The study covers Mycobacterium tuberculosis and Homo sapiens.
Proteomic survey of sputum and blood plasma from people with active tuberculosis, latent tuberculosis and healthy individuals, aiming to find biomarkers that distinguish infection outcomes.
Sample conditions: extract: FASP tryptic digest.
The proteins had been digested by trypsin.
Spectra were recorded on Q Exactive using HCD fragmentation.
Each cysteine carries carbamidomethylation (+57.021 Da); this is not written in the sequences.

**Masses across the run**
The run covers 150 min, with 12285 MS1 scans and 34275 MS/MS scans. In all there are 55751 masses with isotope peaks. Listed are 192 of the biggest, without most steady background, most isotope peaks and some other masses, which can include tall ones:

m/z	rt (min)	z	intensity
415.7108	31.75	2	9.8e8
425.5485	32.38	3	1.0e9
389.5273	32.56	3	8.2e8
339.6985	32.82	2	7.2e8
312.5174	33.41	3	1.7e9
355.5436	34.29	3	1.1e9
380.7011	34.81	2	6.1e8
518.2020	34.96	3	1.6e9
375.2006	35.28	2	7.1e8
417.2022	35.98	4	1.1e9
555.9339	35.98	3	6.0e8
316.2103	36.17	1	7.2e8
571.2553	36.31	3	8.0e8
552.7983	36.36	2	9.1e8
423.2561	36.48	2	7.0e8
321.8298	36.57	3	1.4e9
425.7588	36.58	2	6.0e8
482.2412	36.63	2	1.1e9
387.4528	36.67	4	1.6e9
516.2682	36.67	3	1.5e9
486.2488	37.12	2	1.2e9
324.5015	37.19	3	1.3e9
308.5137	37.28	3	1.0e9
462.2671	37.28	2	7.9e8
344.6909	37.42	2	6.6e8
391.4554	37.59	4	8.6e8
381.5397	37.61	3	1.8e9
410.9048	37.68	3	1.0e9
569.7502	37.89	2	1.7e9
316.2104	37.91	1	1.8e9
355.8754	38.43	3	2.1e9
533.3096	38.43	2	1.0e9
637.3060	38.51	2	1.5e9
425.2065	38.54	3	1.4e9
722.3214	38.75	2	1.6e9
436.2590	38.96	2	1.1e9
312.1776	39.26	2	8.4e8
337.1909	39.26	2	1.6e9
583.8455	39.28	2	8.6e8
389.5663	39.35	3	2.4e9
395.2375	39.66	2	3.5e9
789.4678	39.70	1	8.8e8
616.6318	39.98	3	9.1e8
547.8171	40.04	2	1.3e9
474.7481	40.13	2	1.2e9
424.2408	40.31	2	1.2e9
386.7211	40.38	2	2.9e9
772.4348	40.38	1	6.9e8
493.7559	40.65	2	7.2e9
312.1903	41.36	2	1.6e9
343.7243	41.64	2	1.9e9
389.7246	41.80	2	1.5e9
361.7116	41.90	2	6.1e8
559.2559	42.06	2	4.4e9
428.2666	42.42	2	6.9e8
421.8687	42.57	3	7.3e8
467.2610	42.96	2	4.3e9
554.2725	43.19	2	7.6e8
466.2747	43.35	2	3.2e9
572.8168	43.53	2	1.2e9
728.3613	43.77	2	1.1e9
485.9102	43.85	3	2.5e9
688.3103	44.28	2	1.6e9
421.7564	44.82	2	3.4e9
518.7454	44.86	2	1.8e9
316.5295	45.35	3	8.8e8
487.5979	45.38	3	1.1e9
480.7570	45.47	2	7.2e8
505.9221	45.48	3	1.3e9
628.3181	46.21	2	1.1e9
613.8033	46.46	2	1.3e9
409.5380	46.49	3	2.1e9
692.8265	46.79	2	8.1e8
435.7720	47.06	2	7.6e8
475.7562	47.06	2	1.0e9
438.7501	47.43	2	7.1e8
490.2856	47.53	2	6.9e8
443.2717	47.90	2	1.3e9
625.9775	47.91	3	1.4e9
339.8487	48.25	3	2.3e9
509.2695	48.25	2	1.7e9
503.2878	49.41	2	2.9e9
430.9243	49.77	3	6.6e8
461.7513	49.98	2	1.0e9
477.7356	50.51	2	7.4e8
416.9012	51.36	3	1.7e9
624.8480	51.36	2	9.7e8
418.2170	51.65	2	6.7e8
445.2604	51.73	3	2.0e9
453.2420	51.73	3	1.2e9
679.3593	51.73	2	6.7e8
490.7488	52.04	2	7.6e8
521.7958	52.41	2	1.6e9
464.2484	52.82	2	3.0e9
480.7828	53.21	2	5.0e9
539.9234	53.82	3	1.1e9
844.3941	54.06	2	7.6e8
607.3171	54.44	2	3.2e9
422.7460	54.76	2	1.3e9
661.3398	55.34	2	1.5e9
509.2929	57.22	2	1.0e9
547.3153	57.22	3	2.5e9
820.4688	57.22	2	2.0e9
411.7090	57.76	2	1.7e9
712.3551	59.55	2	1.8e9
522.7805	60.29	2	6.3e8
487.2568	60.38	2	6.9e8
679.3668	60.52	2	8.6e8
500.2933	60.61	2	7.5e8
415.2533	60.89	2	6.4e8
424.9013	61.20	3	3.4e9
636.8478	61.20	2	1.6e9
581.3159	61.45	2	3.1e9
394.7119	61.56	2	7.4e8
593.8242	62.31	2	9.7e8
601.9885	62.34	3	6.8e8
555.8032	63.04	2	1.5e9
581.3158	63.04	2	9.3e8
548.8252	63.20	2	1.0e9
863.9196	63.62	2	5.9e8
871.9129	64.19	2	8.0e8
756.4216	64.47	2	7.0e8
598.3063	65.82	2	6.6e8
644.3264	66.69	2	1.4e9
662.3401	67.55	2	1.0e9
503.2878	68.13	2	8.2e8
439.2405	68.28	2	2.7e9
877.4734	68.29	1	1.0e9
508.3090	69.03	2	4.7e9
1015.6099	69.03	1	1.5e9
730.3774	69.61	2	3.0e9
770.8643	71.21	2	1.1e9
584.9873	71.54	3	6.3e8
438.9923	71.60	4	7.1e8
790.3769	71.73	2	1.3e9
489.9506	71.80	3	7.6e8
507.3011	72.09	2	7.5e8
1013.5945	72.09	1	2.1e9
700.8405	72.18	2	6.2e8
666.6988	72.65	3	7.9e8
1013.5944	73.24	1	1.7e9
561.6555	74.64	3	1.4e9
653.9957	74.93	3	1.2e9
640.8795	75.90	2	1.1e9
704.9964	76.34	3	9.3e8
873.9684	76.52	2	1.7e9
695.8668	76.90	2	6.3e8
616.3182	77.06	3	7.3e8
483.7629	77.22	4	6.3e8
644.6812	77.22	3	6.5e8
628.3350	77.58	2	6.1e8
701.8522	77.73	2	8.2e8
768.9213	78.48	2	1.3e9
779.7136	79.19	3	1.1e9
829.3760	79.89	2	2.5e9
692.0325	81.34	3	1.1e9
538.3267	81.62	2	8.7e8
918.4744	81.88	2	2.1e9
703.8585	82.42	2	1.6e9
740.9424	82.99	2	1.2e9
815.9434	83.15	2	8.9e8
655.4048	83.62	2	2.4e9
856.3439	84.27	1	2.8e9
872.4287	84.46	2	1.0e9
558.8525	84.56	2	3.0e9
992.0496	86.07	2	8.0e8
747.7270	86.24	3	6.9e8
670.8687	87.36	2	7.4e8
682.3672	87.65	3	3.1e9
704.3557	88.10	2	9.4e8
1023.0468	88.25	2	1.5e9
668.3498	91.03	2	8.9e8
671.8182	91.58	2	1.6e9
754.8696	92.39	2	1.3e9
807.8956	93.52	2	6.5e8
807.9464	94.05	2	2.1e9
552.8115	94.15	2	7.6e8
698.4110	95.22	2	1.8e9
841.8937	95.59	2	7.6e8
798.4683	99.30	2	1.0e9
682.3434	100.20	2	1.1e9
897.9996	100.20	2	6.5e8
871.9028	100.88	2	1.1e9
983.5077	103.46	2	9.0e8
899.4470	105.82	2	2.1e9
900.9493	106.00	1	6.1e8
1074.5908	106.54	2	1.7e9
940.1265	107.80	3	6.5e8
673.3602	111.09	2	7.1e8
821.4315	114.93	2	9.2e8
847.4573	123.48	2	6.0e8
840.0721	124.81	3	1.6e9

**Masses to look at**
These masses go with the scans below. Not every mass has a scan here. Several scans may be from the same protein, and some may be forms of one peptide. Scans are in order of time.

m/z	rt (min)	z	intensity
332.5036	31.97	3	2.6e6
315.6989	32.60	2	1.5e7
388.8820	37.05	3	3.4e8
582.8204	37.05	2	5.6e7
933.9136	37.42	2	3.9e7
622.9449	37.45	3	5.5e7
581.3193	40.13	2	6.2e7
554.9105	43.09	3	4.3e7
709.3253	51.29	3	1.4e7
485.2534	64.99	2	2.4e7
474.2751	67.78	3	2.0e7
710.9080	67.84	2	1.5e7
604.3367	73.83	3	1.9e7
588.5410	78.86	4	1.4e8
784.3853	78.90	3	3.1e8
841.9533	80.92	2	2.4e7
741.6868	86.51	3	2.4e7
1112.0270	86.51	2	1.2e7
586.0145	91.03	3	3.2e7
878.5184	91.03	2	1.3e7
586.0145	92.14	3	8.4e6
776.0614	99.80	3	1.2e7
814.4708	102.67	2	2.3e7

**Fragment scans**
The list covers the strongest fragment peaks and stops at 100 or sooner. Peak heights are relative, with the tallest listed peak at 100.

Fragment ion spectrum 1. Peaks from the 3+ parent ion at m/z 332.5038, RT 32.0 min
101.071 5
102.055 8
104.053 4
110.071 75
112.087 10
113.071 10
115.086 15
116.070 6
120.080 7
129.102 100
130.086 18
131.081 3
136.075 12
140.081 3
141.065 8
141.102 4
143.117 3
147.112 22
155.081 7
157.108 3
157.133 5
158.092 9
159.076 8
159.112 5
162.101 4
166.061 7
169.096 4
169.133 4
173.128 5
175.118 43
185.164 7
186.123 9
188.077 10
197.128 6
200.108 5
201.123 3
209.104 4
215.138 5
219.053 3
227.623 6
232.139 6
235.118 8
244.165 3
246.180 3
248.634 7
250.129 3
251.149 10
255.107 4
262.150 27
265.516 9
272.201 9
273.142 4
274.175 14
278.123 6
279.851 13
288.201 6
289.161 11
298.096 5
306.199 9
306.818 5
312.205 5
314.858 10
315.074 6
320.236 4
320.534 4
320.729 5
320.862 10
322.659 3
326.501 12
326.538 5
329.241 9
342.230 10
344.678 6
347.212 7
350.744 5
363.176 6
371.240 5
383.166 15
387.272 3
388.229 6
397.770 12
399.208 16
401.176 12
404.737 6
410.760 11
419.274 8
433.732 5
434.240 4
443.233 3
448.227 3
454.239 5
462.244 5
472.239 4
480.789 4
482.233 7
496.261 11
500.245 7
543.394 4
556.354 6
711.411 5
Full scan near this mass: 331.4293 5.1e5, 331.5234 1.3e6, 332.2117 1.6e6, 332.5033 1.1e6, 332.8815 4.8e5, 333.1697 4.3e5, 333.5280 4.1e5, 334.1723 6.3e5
ID: EDRVPHSR (firm)
Fragment annotation: {"a1": 102.06, "imm. H": 110.07, "imm. R-NH3": 112.09, "y1-H2O": 157.11, "y1-NH3": 158.09, "y1": 175.12, "y3 2+": 200.11, "y4 2+": 248.63, "y6 3+": 251.15, "y2": 262.15, "y5-H2O 2+": 289.16, "p-H2O 3+": 326.50, "b3-H2O": 383.17, "y3": 399.21, "b3": 401.18, "y7 2+": 433.73, "b4-H2O": 482.23, "y4": 496.26, "b4": 500.25}

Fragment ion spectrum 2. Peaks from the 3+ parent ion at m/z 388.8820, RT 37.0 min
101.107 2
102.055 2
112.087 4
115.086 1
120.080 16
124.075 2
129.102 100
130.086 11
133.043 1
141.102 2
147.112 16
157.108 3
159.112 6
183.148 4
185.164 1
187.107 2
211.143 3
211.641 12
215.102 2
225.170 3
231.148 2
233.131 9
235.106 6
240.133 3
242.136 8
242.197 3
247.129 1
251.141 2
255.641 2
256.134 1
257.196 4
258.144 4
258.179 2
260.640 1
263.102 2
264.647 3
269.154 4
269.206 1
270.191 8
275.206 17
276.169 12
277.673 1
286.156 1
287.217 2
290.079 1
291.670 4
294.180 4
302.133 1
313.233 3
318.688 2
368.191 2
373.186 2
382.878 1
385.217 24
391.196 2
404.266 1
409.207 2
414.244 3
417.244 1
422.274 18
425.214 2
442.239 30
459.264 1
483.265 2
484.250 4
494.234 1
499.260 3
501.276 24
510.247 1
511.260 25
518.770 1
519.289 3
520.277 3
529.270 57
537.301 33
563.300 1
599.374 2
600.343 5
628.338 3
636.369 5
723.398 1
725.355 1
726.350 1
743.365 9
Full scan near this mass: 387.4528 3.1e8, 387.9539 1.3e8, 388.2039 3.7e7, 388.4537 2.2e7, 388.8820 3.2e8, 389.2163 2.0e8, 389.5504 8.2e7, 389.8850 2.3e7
ID: RLDGSVDFKK (firm)
Fragment annotation: {"imm. K": 101.11, "imm. R-NH3": 112.09, "imm. F": 120.08, "y1-H2O": 129.10, "y1-NH3": 130.09, "y1": 147.11, "internal SV-CO": 159.11, "internal SV": 187.11, "y3 2+": 211.64, "internal VD": 215.10, "internal DF-CO": 235.11, "a2": 242.20, "b5-H2O 2+": 256.13, "y2-H2O": 257.20, "y2-NH3": 258.18, "y4-NH3 2+": 260.64, "internal DF": 263.10, "y4 2+": 269.15, "b2": 270.19, "y2": 275.21, "internal FK": 276.17, "internal SVD": 302.13, "y5 2+": 318.69, "b3-NH3": 368.19, "p-H2O 3+": 382.88, "b3": 385.22, "internal DFK": 391.20, "y3-H2O": 404.27, "a4": 414.24, "y3": 422.27, "b4-NH3": 425.21, "b4": 442.24, "a5": 501.28, "b5-H2O": 511.26, "y4-H2O": 519.29, "y4-NH3": 520.28, "b5": 529.27, "y4": 537.30, "a6": 600.34, "b6": 628.34, "y5": 636.37, "y6": 723.40, "b7-H2O": 725.36, "b7": 743.37}

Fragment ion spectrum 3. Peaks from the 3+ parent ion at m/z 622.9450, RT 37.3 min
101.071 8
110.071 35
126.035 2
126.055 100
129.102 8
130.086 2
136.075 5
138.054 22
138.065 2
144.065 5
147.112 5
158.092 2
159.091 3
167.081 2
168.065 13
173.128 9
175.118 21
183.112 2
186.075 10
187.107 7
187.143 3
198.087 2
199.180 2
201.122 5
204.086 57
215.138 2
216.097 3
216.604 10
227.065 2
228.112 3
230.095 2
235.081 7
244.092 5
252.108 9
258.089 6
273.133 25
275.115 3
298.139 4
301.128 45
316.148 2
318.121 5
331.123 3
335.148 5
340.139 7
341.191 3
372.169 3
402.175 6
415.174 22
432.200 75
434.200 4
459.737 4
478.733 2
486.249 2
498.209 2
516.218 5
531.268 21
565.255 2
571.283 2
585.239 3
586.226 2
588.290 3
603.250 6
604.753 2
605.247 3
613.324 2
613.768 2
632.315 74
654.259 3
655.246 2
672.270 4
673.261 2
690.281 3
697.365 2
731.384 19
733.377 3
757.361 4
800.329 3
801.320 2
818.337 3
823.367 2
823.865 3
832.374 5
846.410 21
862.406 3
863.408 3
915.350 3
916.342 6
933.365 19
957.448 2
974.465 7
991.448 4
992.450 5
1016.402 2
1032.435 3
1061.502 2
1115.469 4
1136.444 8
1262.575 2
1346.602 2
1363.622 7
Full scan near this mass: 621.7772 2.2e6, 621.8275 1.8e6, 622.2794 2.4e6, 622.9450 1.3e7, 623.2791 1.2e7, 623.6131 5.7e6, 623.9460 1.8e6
ID: HYTNSS[HexNAc]QDVTVPCR (fair)
Fragment annotation: {"imm. Q": 101.07, "imm. H": 110.07, "imm. Y": 136.08, "y1-NH3": 158.09, "internal VT-CO": 173.13, "y1": 175.12, "internal VT-H2O": 183.11, "internal TN-H2O": 198.09, "internal VT": 201.12, "internal TN": 216.10, "y3 2+": 216.60, "internal PC-CO": 230.10, "internal QD": 244.09, "internal PC": 258.09, "a2": 273.13, "internal DVT-H2O": 298.14, "b2": 301.13, "internal DVT": 316.15, "y2-NH3": 318.12, "y2": 335.15, "b3": 402.18, "y3-NH3": 415.17, "y3": 432.20, "y8-H2O 2+": 478.73, "b4-H2O": 498.21, "b4": 516.22, "y4": 531.27, "b5-H2O": 585.24, "b5-NH3": 586.23, "b5": 603.25, "y5": 632.32, "y6": 731.38, "y7": 846.41, "y8-NH3": 957.45, "y8": 974.47, "b8": 1136.44}

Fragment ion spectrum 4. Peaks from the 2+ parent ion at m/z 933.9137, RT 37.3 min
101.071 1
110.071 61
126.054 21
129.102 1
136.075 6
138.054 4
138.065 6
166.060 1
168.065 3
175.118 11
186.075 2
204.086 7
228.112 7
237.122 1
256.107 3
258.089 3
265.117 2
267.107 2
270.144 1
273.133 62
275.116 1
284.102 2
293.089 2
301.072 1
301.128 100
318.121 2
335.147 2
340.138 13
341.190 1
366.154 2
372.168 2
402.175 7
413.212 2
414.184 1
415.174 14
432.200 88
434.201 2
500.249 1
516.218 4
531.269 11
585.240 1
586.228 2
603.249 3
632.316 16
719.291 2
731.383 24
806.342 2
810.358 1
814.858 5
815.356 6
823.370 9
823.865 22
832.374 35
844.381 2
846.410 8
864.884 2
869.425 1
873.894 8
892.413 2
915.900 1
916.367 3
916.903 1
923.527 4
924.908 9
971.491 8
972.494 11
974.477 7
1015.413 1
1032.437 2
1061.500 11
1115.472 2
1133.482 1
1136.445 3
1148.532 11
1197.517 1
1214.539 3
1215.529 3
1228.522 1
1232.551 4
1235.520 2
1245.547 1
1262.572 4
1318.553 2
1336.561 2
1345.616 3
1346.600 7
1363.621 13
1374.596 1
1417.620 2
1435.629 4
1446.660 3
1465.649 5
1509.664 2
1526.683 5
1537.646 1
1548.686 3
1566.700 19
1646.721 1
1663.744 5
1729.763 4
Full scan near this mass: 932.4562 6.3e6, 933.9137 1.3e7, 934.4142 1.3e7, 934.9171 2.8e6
ID: HYTN[HexNAc]SSQDVTVPCR (fair) or HYT[HexNAc]NSSQDVTVPCR (speculative)
Positional isomers that this scan does not fully resolve.
Fragment annotation for the first candidate: {"imm. Q": 101.07, "imm. H": 110.07, "imm. Y": 136.08, "y1": 175.12, "internal YT-CO": 237.12, "internal PC": 258.09, "internal YT": 265.12, "a2": 273.13, "b2": 301.13, "y2-NH3": 318.12, "y2": 335.15, "b3": 402.18, "y3-NH3": 415.17, "y3": 432.20, "y4": 531.27, "y5": 632.32, "b4": 719.29, "y6": 731.38, "y7": 846.41, "p-H2O 2+": 924.91, "y8": 974.48, "y9": 1061.50, "b8": 1136.45, "y10": 1148.53, "b9": 1235.52, "b10-H2O": 1318.55, "b10": 1336.56, "b11-H2O": 1417.62, "b11": 1435.63, "y11": 1465.65, "y12-H2O": 1548.69, "y12": 1566.70, "y13": 1729.76}

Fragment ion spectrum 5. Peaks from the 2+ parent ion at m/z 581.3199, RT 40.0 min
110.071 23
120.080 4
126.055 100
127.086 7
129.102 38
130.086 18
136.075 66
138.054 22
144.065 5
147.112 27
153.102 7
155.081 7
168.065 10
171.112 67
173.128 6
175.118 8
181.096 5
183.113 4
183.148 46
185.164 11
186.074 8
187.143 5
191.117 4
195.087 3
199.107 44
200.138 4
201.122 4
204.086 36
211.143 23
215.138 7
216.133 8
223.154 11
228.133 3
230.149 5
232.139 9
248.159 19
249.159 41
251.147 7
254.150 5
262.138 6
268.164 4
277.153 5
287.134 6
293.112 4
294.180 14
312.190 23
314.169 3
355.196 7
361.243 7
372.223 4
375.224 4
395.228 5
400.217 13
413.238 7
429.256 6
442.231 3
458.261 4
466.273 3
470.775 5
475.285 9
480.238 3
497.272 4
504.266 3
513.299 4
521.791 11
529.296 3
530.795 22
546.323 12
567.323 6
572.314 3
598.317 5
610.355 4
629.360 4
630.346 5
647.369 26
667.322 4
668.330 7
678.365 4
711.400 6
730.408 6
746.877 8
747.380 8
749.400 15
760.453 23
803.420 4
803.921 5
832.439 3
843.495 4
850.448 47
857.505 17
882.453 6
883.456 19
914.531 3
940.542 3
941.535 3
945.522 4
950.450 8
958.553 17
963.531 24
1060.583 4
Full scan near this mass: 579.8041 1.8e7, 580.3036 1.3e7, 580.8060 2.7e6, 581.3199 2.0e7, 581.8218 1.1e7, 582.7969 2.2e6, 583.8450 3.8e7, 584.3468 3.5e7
ID: TPLTAN[HexNAc]ITK (fair) or TPLT[HexNAc]ANITK (speculative)
Positional isomers that this scan does not fully resolve.
Fragment annotation for the first candidate: {"y1-H2O": 129.10, "y1-NH3": 130.09, "y1": 147.11, "a2": 171.11, "b2-H2O": 181.10, "b2": 199.11, "y2-H2O": 230.15, "y2": 248.16, "b3-H2O": 294.18, "b3": 312.19, "y3": 361.24, "b4-H2O": 395.23, "b4": 413.24, "y8-H2O 2+": 521.79, "y8 2+": 530.80, "p-H2O 2+": 572.31, "y4": 678.37, "y5": 749.40, "y6-H2O": 832.44, "y6": 850.45, "y7-H2O": 945.52, "y7": 963.53, "y8": 1060.58}

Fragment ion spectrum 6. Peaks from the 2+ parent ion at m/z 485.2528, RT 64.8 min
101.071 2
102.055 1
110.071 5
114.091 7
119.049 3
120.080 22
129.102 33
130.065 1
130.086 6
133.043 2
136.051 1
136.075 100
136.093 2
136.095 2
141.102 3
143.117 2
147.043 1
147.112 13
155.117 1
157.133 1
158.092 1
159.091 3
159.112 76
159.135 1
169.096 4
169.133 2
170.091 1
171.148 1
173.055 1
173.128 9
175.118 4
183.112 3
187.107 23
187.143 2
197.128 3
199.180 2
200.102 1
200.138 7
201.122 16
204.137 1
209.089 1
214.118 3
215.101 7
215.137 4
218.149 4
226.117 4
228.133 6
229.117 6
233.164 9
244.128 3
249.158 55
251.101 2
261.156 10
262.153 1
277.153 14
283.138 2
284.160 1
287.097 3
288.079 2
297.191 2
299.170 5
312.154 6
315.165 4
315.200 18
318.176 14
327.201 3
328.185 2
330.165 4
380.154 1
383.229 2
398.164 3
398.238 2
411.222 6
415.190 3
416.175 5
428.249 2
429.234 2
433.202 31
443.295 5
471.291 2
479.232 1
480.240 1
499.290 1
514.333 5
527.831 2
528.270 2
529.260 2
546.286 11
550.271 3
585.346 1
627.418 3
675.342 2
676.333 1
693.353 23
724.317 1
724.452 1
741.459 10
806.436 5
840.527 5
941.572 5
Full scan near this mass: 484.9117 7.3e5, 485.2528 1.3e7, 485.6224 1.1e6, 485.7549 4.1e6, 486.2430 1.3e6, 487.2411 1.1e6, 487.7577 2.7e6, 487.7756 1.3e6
ID: YLFLN[Deamidated]GNK (firm)
Fragment annotation: {"imm. F": 120.08, "y1-H2O": 129.10, "y1-NH3": 130.09, "imm. Y": 136.08, "y1": 147.11, "internal N[Deamidated]G": 173.06, "internal LN[Deamidated]-CO": 201.12, "internal LN[Deamidated]": 229.12, "y2-NH3": 244.13, "a2": 249.16, "y2": 261.16, "b2": 277.15, "internal N[Deamidated]GN": 287.10, "y3": 318.18, "y4-H2O": 415.19, "y4-NH3": 416.18, "y4": 433.20, "y5-NH3": 529.26, "y5": 546.29, "y6-NH3": 676.33, "y6": 693.35, "y7": 806.44}

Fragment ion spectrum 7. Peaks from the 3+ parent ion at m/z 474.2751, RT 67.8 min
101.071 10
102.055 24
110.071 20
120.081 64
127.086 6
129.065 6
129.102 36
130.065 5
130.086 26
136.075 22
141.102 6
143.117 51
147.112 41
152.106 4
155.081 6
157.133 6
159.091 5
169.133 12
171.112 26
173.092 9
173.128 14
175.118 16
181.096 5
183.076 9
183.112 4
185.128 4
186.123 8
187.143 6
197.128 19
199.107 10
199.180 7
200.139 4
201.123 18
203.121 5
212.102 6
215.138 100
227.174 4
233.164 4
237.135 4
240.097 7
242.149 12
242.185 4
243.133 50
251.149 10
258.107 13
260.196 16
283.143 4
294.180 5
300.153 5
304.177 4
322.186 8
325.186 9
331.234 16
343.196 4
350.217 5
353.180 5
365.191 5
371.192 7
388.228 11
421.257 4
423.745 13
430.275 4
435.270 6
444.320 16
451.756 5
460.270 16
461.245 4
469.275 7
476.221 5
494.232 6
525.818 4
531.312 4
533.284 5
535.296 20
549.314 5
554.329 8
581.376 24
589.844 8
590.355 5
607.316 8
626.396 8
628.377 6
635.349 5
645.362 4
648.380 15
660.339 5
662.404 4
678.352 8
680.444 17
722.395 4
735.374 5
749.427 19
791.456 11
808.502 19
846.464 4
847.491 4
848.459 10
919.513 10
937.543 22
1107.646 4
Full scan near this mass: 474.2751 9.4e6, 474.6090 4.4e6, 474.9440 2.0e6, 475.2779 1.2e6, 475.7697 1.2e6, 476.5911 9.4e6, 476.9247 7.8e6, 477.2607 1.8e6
ID: LEAGLEQVHLALK (firm)
Fragment annotation: {"imm. Q": 101.07, "imm. E": 102.06, "imm. H": 110.07, "y1-H2O": 129.10, "y1-NH3": 130.09, "y1": 147.11, "a2": 215.14, "internal EAG-H2O": 240.10, "internal AGL": 242.15, "y2-H2O": 242.19, "b2": 243.13, "internal EAG": 258.11, "y2": 260.20, "internal GLE": 300.15, "internal HLA": 322.19, "y3": 331.23, "a4": 343.20, "internal VHL": 350.22, "b4-H2O": 353.18, "internal QVH": 365.19, "b4": 371.19, "internal VHLA": 421.26, "internal HLAL": 435.27, "y4": 444.32, "y8-H2O 2+": 460.27, "y8 2+": 469.28, "internal EQVH": 494.23, "y9 2+": 525.82, "y10 2+": 554.33, "y5": 581.38, "y11 2+": 589.84, "y12-H2O 2+": 645.36, "y6": 680.44, "y7": 808.50, "y8": 937.54, "y10": 1107.65}

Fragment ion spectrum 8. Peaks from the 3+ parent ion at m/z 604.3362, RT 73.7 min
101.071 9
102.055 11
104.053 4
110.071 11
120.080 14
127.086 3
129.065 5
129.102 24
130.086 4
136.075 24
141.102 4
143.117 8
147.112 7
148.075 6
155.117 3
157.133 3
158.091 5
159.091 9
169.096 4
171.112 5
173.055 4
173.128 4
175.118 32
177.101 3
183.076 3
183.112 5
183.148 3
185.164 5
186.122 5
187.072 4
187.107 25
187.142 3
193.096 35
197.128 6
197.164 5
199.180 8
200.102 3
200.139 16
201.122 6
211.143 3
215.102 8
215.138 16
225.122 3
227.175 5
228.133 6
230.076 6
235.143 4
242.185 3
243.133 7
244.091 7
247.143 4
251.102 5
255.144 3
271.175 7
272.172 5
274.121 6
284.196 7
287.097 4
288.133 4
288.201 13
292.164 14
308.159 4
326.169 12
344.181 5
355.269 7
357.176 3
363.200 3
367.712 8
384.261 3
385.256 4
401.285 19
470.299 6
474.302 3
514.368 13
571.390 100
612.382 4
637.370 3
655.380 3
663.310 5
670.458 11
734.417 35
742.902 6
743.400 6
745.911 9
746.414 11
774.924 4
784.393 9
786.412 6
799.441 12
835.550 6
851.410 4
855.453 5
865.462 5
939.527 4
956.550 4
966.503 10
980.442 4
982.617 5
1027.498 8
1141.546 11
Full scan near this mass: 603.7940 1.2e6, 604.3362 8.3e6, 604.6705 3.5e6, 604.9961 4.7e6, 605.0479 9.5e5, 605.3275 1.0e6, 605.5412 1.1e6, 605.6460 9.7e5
ID: KLLDQGQ[Deamidated]AGDNVGLLLR (good) or KLLDQ[Deamidated]GQAGDNVGLLLR (speculative)
Positional isomers that this scan does not fully resolve.
Fragment annotation for the first candidate: {"imm. Q": 101.07, "y1-NH3": 158.09, "y1": 175.12, "b2": 242.19, "internal AGD": 244.09, "y2-NH3": 271.18, "internal GLL": 284.20, "internal GDN": 287.10, "y2": 288.20, "b3": 355.27, "internal LDQ": 357.18, "y3-NH3": 384.26, "y3": 401.29, "b4": 470.30, "y4": 514.37, "y5": 571.39, "b6-H2O": 637.37, "b6": 655.38, "y6": 670.46, "b8": 855.45, "y9-NH3": 939.53, "y9": 956.55, "b10": 1027.50, "b11": 1141.55}

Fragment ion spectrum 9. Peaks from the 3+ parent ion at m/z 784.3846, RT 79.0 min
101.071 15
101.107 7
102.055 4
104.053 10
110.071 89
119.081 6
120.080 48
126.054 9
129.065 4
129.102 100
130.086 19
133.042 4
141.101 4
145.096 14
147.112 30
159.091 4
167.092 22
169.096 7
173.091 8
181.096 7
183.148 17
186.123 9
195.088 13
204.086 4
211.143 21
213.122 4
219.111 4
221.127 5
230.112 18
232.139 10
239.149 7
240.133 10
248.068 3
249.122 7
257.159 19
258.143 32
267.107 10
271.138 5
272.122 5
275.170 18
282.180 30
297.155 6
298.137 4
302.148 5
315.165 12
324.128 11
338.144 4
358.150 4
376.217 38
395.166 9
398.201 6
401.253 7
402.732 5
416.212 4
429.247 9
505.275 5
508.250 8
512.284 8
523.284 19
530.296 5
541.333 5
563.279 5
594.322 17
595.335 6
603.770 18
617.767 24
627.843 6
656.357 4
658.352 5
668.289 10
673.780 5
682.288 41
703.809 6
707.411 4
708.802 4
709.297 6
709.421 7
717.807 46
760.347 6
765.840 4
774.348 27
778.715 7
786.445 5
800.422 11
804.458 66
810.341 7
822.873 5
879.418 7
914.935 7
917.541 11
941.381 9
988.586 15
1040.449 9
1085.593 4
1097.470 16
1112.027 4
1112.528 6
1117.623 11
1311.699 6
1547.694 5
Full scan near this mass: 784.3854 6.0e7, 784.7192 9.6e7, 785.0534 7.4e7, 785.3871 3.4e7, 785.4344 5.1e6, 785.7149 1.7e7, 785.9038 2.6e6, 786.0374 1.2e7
ID: KGETFSCMVGHEALPLAFTQK (firm)
Fragment annotation: {"imm. Q": 101.07, "a1": 101.11, "imm. E": 102.06, "imm. M": 104.05, "imm. H": 110.07, "imm. F": 120.08, "y1-H2O": 129.10, "y1-NH3": 130.09, "imm. C(cam)": 133.04, "y1": 147.11, "internal GH-CO": 167.09, "b2-NH3": 169.10, "internal LP-CO": 183.15, "b2": 186.12, "internal GH": 195.09, "internal LP": 211.14, "internal AF": 219.11, "internal TF-CO": 221.13, "internal TQ": 230.11, "internal SC": 248.07, "internal TF": 249.12, "y2-H2O": 257.16, "y2-NH3": 258.14, "internal HE": 267.11, "y2": 275.17, "internal ALP": 282.18, "b3-H2O": 297.16, "b3-NH3": 298.14, "b3": 315.17, "internal GHE": 324.13, "internal HEA": 338.14, "y3": 376.22, "internal GHEA": 395.17, "b4-H2O": 398.20, "y7 2+": 402.73, "b4": 416.21, "internal PLAF": 429.25, "y4-H2O": 505.28, "y4": 523.28, "internal PLAFT": 530.30, "b5": 563.28, "y5": 594.32, "b11 2+": 617.77, "y11 2+": 627.84, "y12 2+": 656.36, "internal PLAFTQ": 658.35, "b12-NH3 2+": 673.78, "b12 2+": 682.29, "y6": 707.41, "b13-H2O 2+": 708.80, "b13-NH3 2+": 709.30, "b13 2+": 717.81, "b14-NH3 2+": 765.84, "b14 2+": 774.35, "p-NH3 3+": 778.72, "y7-H2O": 786.45, "y7": 804.46, "b7": 810.34, "b15 2+": 822.87, "b16 2+": 879.42, "b17 2+": 914.94, "y8": 917.54, "b8": 941.38, "y9": 988.59, "b9": 1040.45, "b10": 1097.47, "y20 2+": 1112.03, "y20 2+ isotope": 1112.53, "y10": 1117.62, "y12": 1311.70, "b14": 1547.69}

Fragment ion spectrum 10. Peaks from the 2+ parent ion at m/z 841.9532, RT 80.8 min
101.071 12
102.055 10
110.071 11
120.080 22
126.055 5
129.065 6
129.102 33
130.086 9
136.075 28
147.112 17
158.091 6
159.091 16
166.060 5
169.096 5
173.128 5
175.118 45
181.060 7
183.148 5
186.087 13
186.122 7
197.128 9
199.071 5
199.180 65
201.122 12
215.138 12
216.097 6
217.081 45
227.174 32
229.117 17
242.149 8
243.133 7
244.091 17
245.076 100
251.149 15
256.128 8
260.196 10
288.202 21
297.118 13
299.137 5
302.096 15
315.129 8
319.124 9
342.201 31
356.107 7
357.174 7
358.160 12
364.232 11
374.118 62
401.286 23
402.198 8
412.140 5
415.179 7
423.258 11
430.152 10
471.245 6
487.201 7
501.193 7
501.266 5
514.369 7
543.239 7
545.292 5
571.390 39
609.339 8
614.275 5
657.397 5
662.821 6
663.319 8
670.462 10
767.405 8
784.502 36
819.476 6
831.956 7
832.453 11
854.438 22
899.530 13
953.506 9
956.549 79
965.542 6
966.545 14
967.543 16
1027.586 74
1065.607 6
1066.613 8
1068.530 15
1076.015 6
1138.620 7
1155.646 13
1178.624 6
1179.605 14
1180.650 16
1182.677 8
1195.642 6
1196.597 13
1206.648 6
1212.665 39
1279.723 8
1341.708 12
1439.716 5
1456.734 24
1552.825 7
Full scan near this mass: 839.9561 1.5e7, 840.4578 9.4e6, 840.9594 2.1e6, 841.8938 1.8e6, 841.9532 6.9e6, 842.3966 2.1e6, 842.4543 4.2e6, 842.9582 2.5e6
Against scan 8, this peptide measures about 128.09 Da lighter. Shared peaks include that scan's y1, y2, y3, y4, y5, y6 and y9. Moved by the same mass: that scan's b3 to 227.17 (b2 here), b4 to 342.20 (b3 here).
ID: LLDQ[Deamidated]GQAGDNVGLLLR (firm)
Fragment annotation: {"imm. Q": 101.07, "y1-NH3": 158.09, "y1": 175.12, "a2": 199.18, "b2": 227.17, "internal AGD": 244.09, "y2": 288.20, "internal DQ[Deamidated]G": 302.10, "internal Q[Deamidated]GQ": 315.13, "b3": 342.20, "internal LDQ[Deamidated]": 358.16, "y3": 401.29, "internal LDQ[Deamidated]G": 415.18, "internal DQ[Deamidated]GQ": 430.15, "b4": 471.25, "y4": 514.37, "y5": 571.39, "y6": 670.46, "y7": 784.50, "y8": 899.53, "y9": 956.55, "y10": 1027.59, "y11-NH3": 1138.62, "y11": 1155.65, "y12-NH3": 1195.64, "y12": 1212.67, "y13": 1341.71, "y14-NH3": 1439.72, "y14": 1456.73}

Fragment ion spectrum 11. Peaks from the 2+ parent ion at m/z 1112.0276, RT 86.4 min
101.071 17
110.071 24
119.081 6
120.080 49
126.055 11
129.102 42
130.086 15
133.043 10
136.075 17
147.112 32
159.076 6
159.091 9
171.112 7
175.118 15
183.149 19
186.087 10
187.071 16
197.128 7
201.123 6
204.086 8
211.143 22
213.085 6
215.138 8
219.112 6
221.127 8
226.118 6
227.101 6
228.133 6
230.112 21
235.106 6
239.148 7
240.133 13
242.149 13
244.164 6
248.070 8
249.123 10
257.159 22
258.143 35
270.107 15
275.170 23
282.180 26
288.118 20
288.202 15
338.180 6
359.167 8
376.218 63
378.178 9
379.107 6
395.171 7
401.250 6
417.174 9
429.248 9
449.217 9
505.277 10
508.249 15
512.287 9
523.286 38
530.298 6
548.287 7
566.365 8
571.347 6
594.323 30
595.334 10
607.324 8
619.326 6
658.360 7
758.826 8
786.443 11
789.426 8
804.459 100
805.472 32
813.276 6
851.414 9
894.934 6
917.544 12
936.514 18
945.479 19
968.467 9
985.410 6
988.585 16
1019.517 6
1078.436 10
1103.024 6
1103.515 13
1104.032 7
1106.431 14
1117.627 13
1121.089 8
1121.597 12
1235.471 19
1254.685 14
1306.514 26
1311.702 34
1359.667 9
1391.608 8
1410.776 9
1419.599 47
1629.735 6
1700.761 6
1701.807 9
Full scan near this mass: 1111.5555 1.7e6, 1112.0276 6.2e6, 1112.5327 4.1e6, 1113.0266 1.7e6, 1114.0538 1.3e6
Relative to scan 9, this peptide measures about 128.09 Da lighter. Recurring here: scan 9's y3, y4, y5, y7, y8, y9, y10 and y12. Shifted by that mass, divided by the ion's charge: scan 9's b3 to 187.07 (b2 here), b4 to 288.12 (b3 here), b8 to 813.28 (b7 here), b14 to 1419.60 (b13 here), b15 2+ to 758.83 (b14 2+ here).
ID: GETFSCMVGHEALPLAFTQK (firm)
Fragment annotation: {"imm. Q": 101.07, "imm. H": 110.07, "imm. F": 120.08, "y1-H2O": 129.10, "y1-NH3": 130.09, "imm. C(cam)": 133.04, "y1": 147.11, "a2": 159.08, "internal LP-CO": 183.15, "b2": 187.07, "internal LP": 211.14, "internal AF": 219.11, "internal TF-CO": 221.13, "internal TQ": 230.11, "internal FS": 235.11, "internal SC": 248.07, "internal TF": 249.12, "y2-H2O": 257.16, "y2-NH3": 258.14, "b3-H2O": 270.11, "y2": 275.17, "internal ALP": 282.18, "b3": 288.12, "y3": 376.22, "internal SCM": 379.11, "b4-H2O": 417.17, "internal PLAF": 429.25, "y4-H2O": 505.28, "y4": 523.29, "internal PLAFT": 530.30, "y5": 594.32, "y11-NH3 2+": 619.33, "b14 2+": 758.83, "y7-H2O": 786.44, "y7": 804.46, "b7": 813.28, "y15 2+": 851.41, "y16 2+": 894.93, "y8": 917.54, "y17 2+": 968.47, "y9": 988.59, "a10": 1078.44, "p-H2O 2+": 1103.02, "p-NH3 2+": 1103.52, "b10": 1106.43, "y10": 1117.63, "b11": 1235.47, "y11": 1254.69, "b12": 1306.51, "y12": 1311.70, "a13": 1391.61, "y13": 1410.78, "b13": 1419.60, "b15": 1629.74, "b16": 1700.76}

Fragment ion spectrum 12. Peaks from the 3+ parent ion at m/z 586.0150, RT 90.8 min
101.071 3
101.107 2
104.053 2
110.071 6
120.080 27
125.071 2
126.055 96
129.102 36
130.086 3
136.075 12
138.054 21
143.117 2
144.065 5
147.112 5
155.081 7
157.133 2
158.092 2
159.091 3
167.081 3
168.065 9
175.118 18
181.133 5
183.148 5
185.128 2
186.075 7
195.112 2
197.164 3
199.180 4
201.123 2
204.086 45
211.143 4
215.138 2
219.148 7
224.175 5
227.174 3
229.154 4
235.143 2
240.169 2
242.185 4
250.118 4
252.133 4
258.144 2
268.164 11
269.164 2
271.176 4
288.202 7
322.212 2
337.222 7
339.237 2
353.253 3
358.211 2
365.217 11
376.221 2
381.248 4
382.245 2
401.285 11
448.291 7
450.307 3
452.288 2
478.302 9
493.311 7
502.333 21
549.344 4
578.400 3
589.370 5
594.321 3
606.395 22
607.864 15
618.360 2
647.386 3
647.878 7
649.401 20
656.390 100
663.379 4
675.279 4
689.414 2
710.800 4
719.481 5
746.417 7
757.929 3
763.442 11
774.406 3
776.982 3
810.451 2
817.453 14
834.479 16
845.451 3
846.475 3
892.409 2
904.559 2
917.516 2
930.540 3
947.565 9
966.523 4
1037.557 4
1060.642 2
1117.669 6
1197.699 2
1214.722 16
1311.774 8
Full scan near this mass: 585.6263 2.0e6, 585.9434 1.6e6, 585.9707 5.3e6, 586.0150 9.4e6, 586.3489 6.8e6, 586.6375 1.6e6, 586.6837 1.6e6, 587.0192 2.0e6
ID: unassigned

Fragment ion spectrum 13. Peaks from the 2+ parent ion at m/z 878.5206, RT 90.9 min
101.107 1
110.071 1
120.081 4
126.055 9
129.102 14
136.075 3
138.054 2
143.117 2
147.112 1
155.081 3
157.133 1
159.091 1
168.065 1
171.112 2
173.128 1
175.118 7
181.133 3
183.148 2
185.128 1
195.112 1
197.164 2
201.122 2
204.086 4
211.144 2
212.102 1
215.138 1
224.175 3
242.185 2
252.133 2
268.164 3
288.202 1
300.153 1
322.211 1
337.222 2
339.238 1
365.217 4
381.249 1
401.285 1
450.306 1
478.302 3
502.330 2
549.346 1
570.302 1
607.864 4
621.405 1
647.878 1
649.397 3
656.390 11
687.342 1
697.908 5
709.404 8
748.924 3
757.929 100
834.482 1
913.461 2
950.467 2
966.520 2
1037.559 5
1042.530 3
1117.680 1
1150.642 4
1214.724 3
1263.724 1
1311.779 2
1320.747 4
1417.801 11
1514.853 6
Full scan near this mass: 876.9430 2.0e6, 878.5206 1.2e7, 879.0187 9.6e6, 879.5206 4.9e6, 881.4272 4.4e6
ID: KLPPGLLAN[HexNAc]FTLLR (good)
Fragment annotation: {"a1": 101.11, "imm. F": 120.08, "internal GL-CO": 143.12, "internal PG": 155.08, "internal LA-CO": 157.13, "internal GL": 171.11, "y1": 175.12, "internal LP-CO": 183.15, "internal LA": 185.13, "internal PP": 195.11, "internal LP": 211.14, "internal TL": 215.14, "b2-H2O": 224.18, "b2": 242.19, "internal PPG": 252.13, "internal PGL": 268.16, "y2": 288.20, "b3-NH3": 322.21, "b3": 339.24, "internal LPPG": 365.22, "internal PGLL": 381.25, "y3": 401.29, "internal PPGLL": 478.30, "y4": 502.33, "y5": 649.40, "y11 2+": 709.40, "y12-H2O 2+": 748.92, "y12 2+": 757.93, "y6": 966.52, "y7": 1037.56, "y8": 1150.64, "y9": 1263.72, "y10": 1320.75, "y11": 1417.80, "y12": 1514.85}

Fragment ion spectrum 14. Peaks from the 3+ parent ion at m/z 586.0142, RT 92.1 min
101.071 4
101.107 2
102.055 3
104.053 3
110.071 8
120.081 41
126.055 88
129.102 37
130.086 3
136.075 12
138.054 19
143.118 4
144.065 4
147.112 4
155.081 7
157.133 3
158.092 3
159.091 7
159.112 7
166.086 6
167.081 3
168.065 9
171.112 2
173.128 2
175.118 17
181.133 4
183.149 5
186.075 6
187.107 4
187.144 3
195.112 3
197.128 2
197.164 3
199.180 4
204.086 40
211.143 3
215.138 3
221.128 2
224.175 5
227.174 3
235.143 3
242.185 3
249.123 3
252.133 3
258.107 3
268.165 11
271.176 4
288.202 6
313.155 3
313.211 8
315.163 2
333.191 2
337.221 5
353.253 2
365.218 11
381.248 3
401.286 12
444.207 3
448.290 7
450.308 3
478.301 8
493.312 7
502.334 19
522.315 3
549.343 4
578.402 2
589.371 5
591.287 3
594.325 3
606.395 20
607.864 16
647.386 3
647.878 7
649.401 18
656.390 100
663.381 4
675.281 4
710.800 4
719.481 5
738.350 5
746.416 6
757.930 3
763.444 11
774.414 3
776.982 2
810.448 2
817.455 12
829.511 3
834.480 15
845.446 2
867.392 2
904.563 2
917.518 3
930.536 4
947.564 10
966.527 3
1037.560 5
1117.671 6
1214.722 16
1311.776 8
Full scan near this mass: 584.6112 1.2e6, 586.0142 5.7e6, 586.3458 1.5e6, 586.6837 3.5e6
ID: not identified

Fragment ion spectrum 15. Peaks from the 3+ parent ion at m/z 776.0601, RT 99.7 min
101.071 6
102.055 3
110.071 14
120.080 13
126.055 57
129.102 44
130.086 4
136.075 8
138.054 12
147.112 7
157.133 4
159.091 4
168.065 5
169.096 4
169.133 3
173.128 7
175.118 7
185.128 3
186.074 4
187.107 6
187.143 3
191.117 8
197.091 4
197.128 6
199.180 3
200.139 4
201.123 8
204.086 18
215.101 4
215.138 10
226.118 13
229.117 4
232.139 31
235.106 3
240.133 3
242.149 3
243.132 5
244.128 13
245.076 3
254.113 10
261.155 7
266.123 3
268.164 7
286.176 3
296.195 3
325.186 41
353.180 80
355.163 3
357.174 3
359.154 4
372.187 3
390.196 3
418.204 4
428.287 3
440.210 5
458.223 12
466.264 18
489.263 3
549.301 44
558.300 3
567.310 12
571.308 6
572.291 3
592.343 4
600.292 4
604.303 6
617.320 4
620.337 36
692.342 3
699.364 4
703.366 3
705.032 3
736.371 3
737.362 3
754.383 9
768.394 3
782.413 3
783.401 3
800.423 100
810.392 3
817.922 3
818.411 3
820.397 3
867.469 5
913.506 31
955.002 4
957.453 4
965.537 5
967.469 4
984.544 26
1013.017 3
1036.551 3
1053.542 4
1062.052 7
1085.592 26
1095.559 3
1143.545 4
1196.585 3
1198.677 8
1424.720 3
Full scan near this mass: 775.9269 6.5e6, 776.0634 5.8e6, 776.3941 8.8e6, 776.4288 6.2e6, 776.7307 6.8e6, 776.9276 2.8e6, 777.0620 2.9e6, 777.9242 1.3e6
ID: no reliable match

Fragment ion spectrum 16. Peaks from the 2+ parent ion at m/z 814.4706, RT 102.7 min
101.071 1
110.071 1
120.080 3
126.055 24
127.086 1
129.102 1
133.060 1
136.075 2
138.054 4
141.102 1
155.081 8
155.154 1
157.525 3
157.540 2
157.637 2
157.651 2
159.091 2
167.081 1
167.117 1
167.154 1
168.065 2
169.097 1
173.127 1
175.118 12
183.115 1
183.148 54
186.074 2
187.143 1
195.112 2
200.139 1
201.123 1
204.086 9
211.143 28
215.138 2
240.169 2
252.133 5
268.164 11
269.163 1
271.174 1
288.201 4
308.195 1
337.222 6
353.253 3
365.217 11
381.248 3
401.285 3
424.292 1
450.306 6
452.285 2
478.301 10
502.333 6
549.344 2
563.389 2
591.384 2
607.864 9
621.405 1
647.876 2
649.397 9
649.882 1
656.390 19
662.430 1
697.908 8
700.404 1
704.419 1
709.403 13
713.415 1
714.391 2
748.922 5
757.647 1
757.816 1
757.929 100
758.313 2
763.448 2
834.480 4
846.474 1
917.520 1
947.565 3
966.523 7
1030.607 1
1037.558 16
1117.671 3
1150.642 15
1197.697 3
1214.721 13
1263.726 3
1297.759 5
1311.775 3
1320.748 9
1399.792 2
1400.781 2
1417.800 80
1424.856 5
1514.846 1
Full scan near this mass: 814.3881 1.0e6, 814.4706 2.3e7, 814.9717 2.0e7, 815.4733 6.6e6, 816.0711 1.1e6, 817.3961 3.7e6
Compared with scan 13, the neutral mass is about 128.10 Da lighter. Shared peaks include that scan's y7, y8, y9, y10, y11, y11 2+, y12 and y12 2+. Moved by the same mass: scan 13's b3 to 211.14 (b2 here).
ID: LPPGLLAN[HexNAc]FTLLR (good)
Fragment annotation: {"imm. F": 120.08, "internal PG-CO": 127.09, "internal PG": 155.08, "internal PP-CO": 167.12, "y1": 175.12, "a2": 183.15, "internal TL-CO": 187.14, "internal PP": 195.11, "b2": 211.14, "internal TL": 215.14, "internal PPG": 252.13, "internal PGL": 268.16, "y2-NH3": 271.17, "y2": 288.20, "b3": 308.20, "a4": 337.22, "b4": 365.22, "internal PGLL": 381.25, "y3": 401.29, "a5": 450.31, "internal PGLLA": 452.29, "b5": 478.30, "y4": 502.33, "a6": 563.39, "b6": 591.38, "y5": 649.40, "y11-H2O 2+": 700.40, "y11 2+": 709.40, "y12-H2O 2+": 748.92, "y12 2+": 757.93, "y6": 966.52, "y7": 1037.56, "y8": 1150.64, "y9": 1263.73, "y10": 1320.75, "y11-H2O": 1399.79, "y11-NH3": 1400.78, "y11": 1417.80, "y12": 1514.85}

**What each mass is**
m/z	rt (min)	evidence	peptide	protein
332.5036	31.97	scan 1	EDRVPHSR	FN1
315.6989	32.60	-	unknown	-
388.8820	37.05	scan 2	RLDGSVDFKK	FGG
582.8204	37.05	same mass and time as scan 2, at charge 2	RLDGSVDFKK	FGG
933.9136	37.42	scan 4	HYTN[HexNAc]SSQDVTVPCR (site uncertain)	Immunoglobulin alpha-2 heavy chain (P0DOX2) (or a close relative)
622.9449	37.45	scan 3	HYTNSS[HexNAc]QDVTVPCR (uncertain)	Immunoglobulin alpha-2 heavy chain (P0DOX2) (or a close relative), if the peptide is right
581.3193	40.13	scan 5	TPLTAN[HexNAc]ITK (uncertain)	Immunoglobulin alpha-2 heavy chain (P0DOX2) (or a close relative), if the peptide is right
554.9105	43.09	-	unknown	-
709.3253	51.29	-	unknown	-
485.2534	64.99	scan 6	YLFLN[Deamidated]GNK	LRG1
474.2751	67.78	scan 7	LEAGLEQVHLALK	DYSF
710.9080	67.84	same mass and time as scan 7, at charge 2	LEAGLEQVHLALK	DYSF
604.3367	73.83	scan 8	KLLDQGQ[Deamidated]AGDNVGLLLR (site uncertain)	tuf
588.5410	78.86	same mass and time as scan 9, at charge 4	KGETFSCMVGHEALPLAFTQK	Immunoglobulin alpha-2 heavy chain (P0DOX2) (or a close relative)
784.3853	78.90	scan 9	KGETFSCMVGHEALPLAFTQK	Immunoglobulin alpha-2 heavy chain (P0DOX2) (or a close relative)
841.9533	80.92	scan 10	LLDQ[Deamidated]GQAGDNVGLLLR	tuf
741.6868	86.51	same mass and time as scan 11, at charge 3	GETFSCMVGHEALPLAFTQK	Immunoglobulin alpha-2 heavy chain (P0DOX2) (or a close relative)
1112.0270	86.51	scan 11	GETFSCMVGHEALPLAFTQK	Immunoglobulin alpha-2 heavy chain (P0DOX2) (or a close relative)
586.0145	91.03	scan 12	unknown	-
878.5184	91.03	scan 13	KLPPGLLAN[HexNAc]FTLLR	LRG1
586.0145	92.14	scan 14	unknown	-
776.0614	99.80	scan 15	unknown	-
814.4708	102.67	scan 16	LPPGLLAN[HexNAc]FTLLR	LRG1

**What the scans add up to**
- Scans 4, 9 and 11: 3 peptides of Immunoglobulin alpha-2 heavy chain (P0DOX2). These scans cover residues 204-217 and 409-429 of its 455 residues. Each could also come from a close relative. Scans 3 and 5 may belong here too.
- Scans 6, 13 and 16: 3 peptides of Leucine-rich alpha-2-glycoprotein (LRG1, P02750). These scans cover residues 178-191 and 240-247 of its 347 residues.
- Scans 8 and 10: 2 peptides of Elongation factor Tu (tuf, P9WNN1, Mycobacterium tuberculosis). These scans cover residues 266-282 of its 396 residues.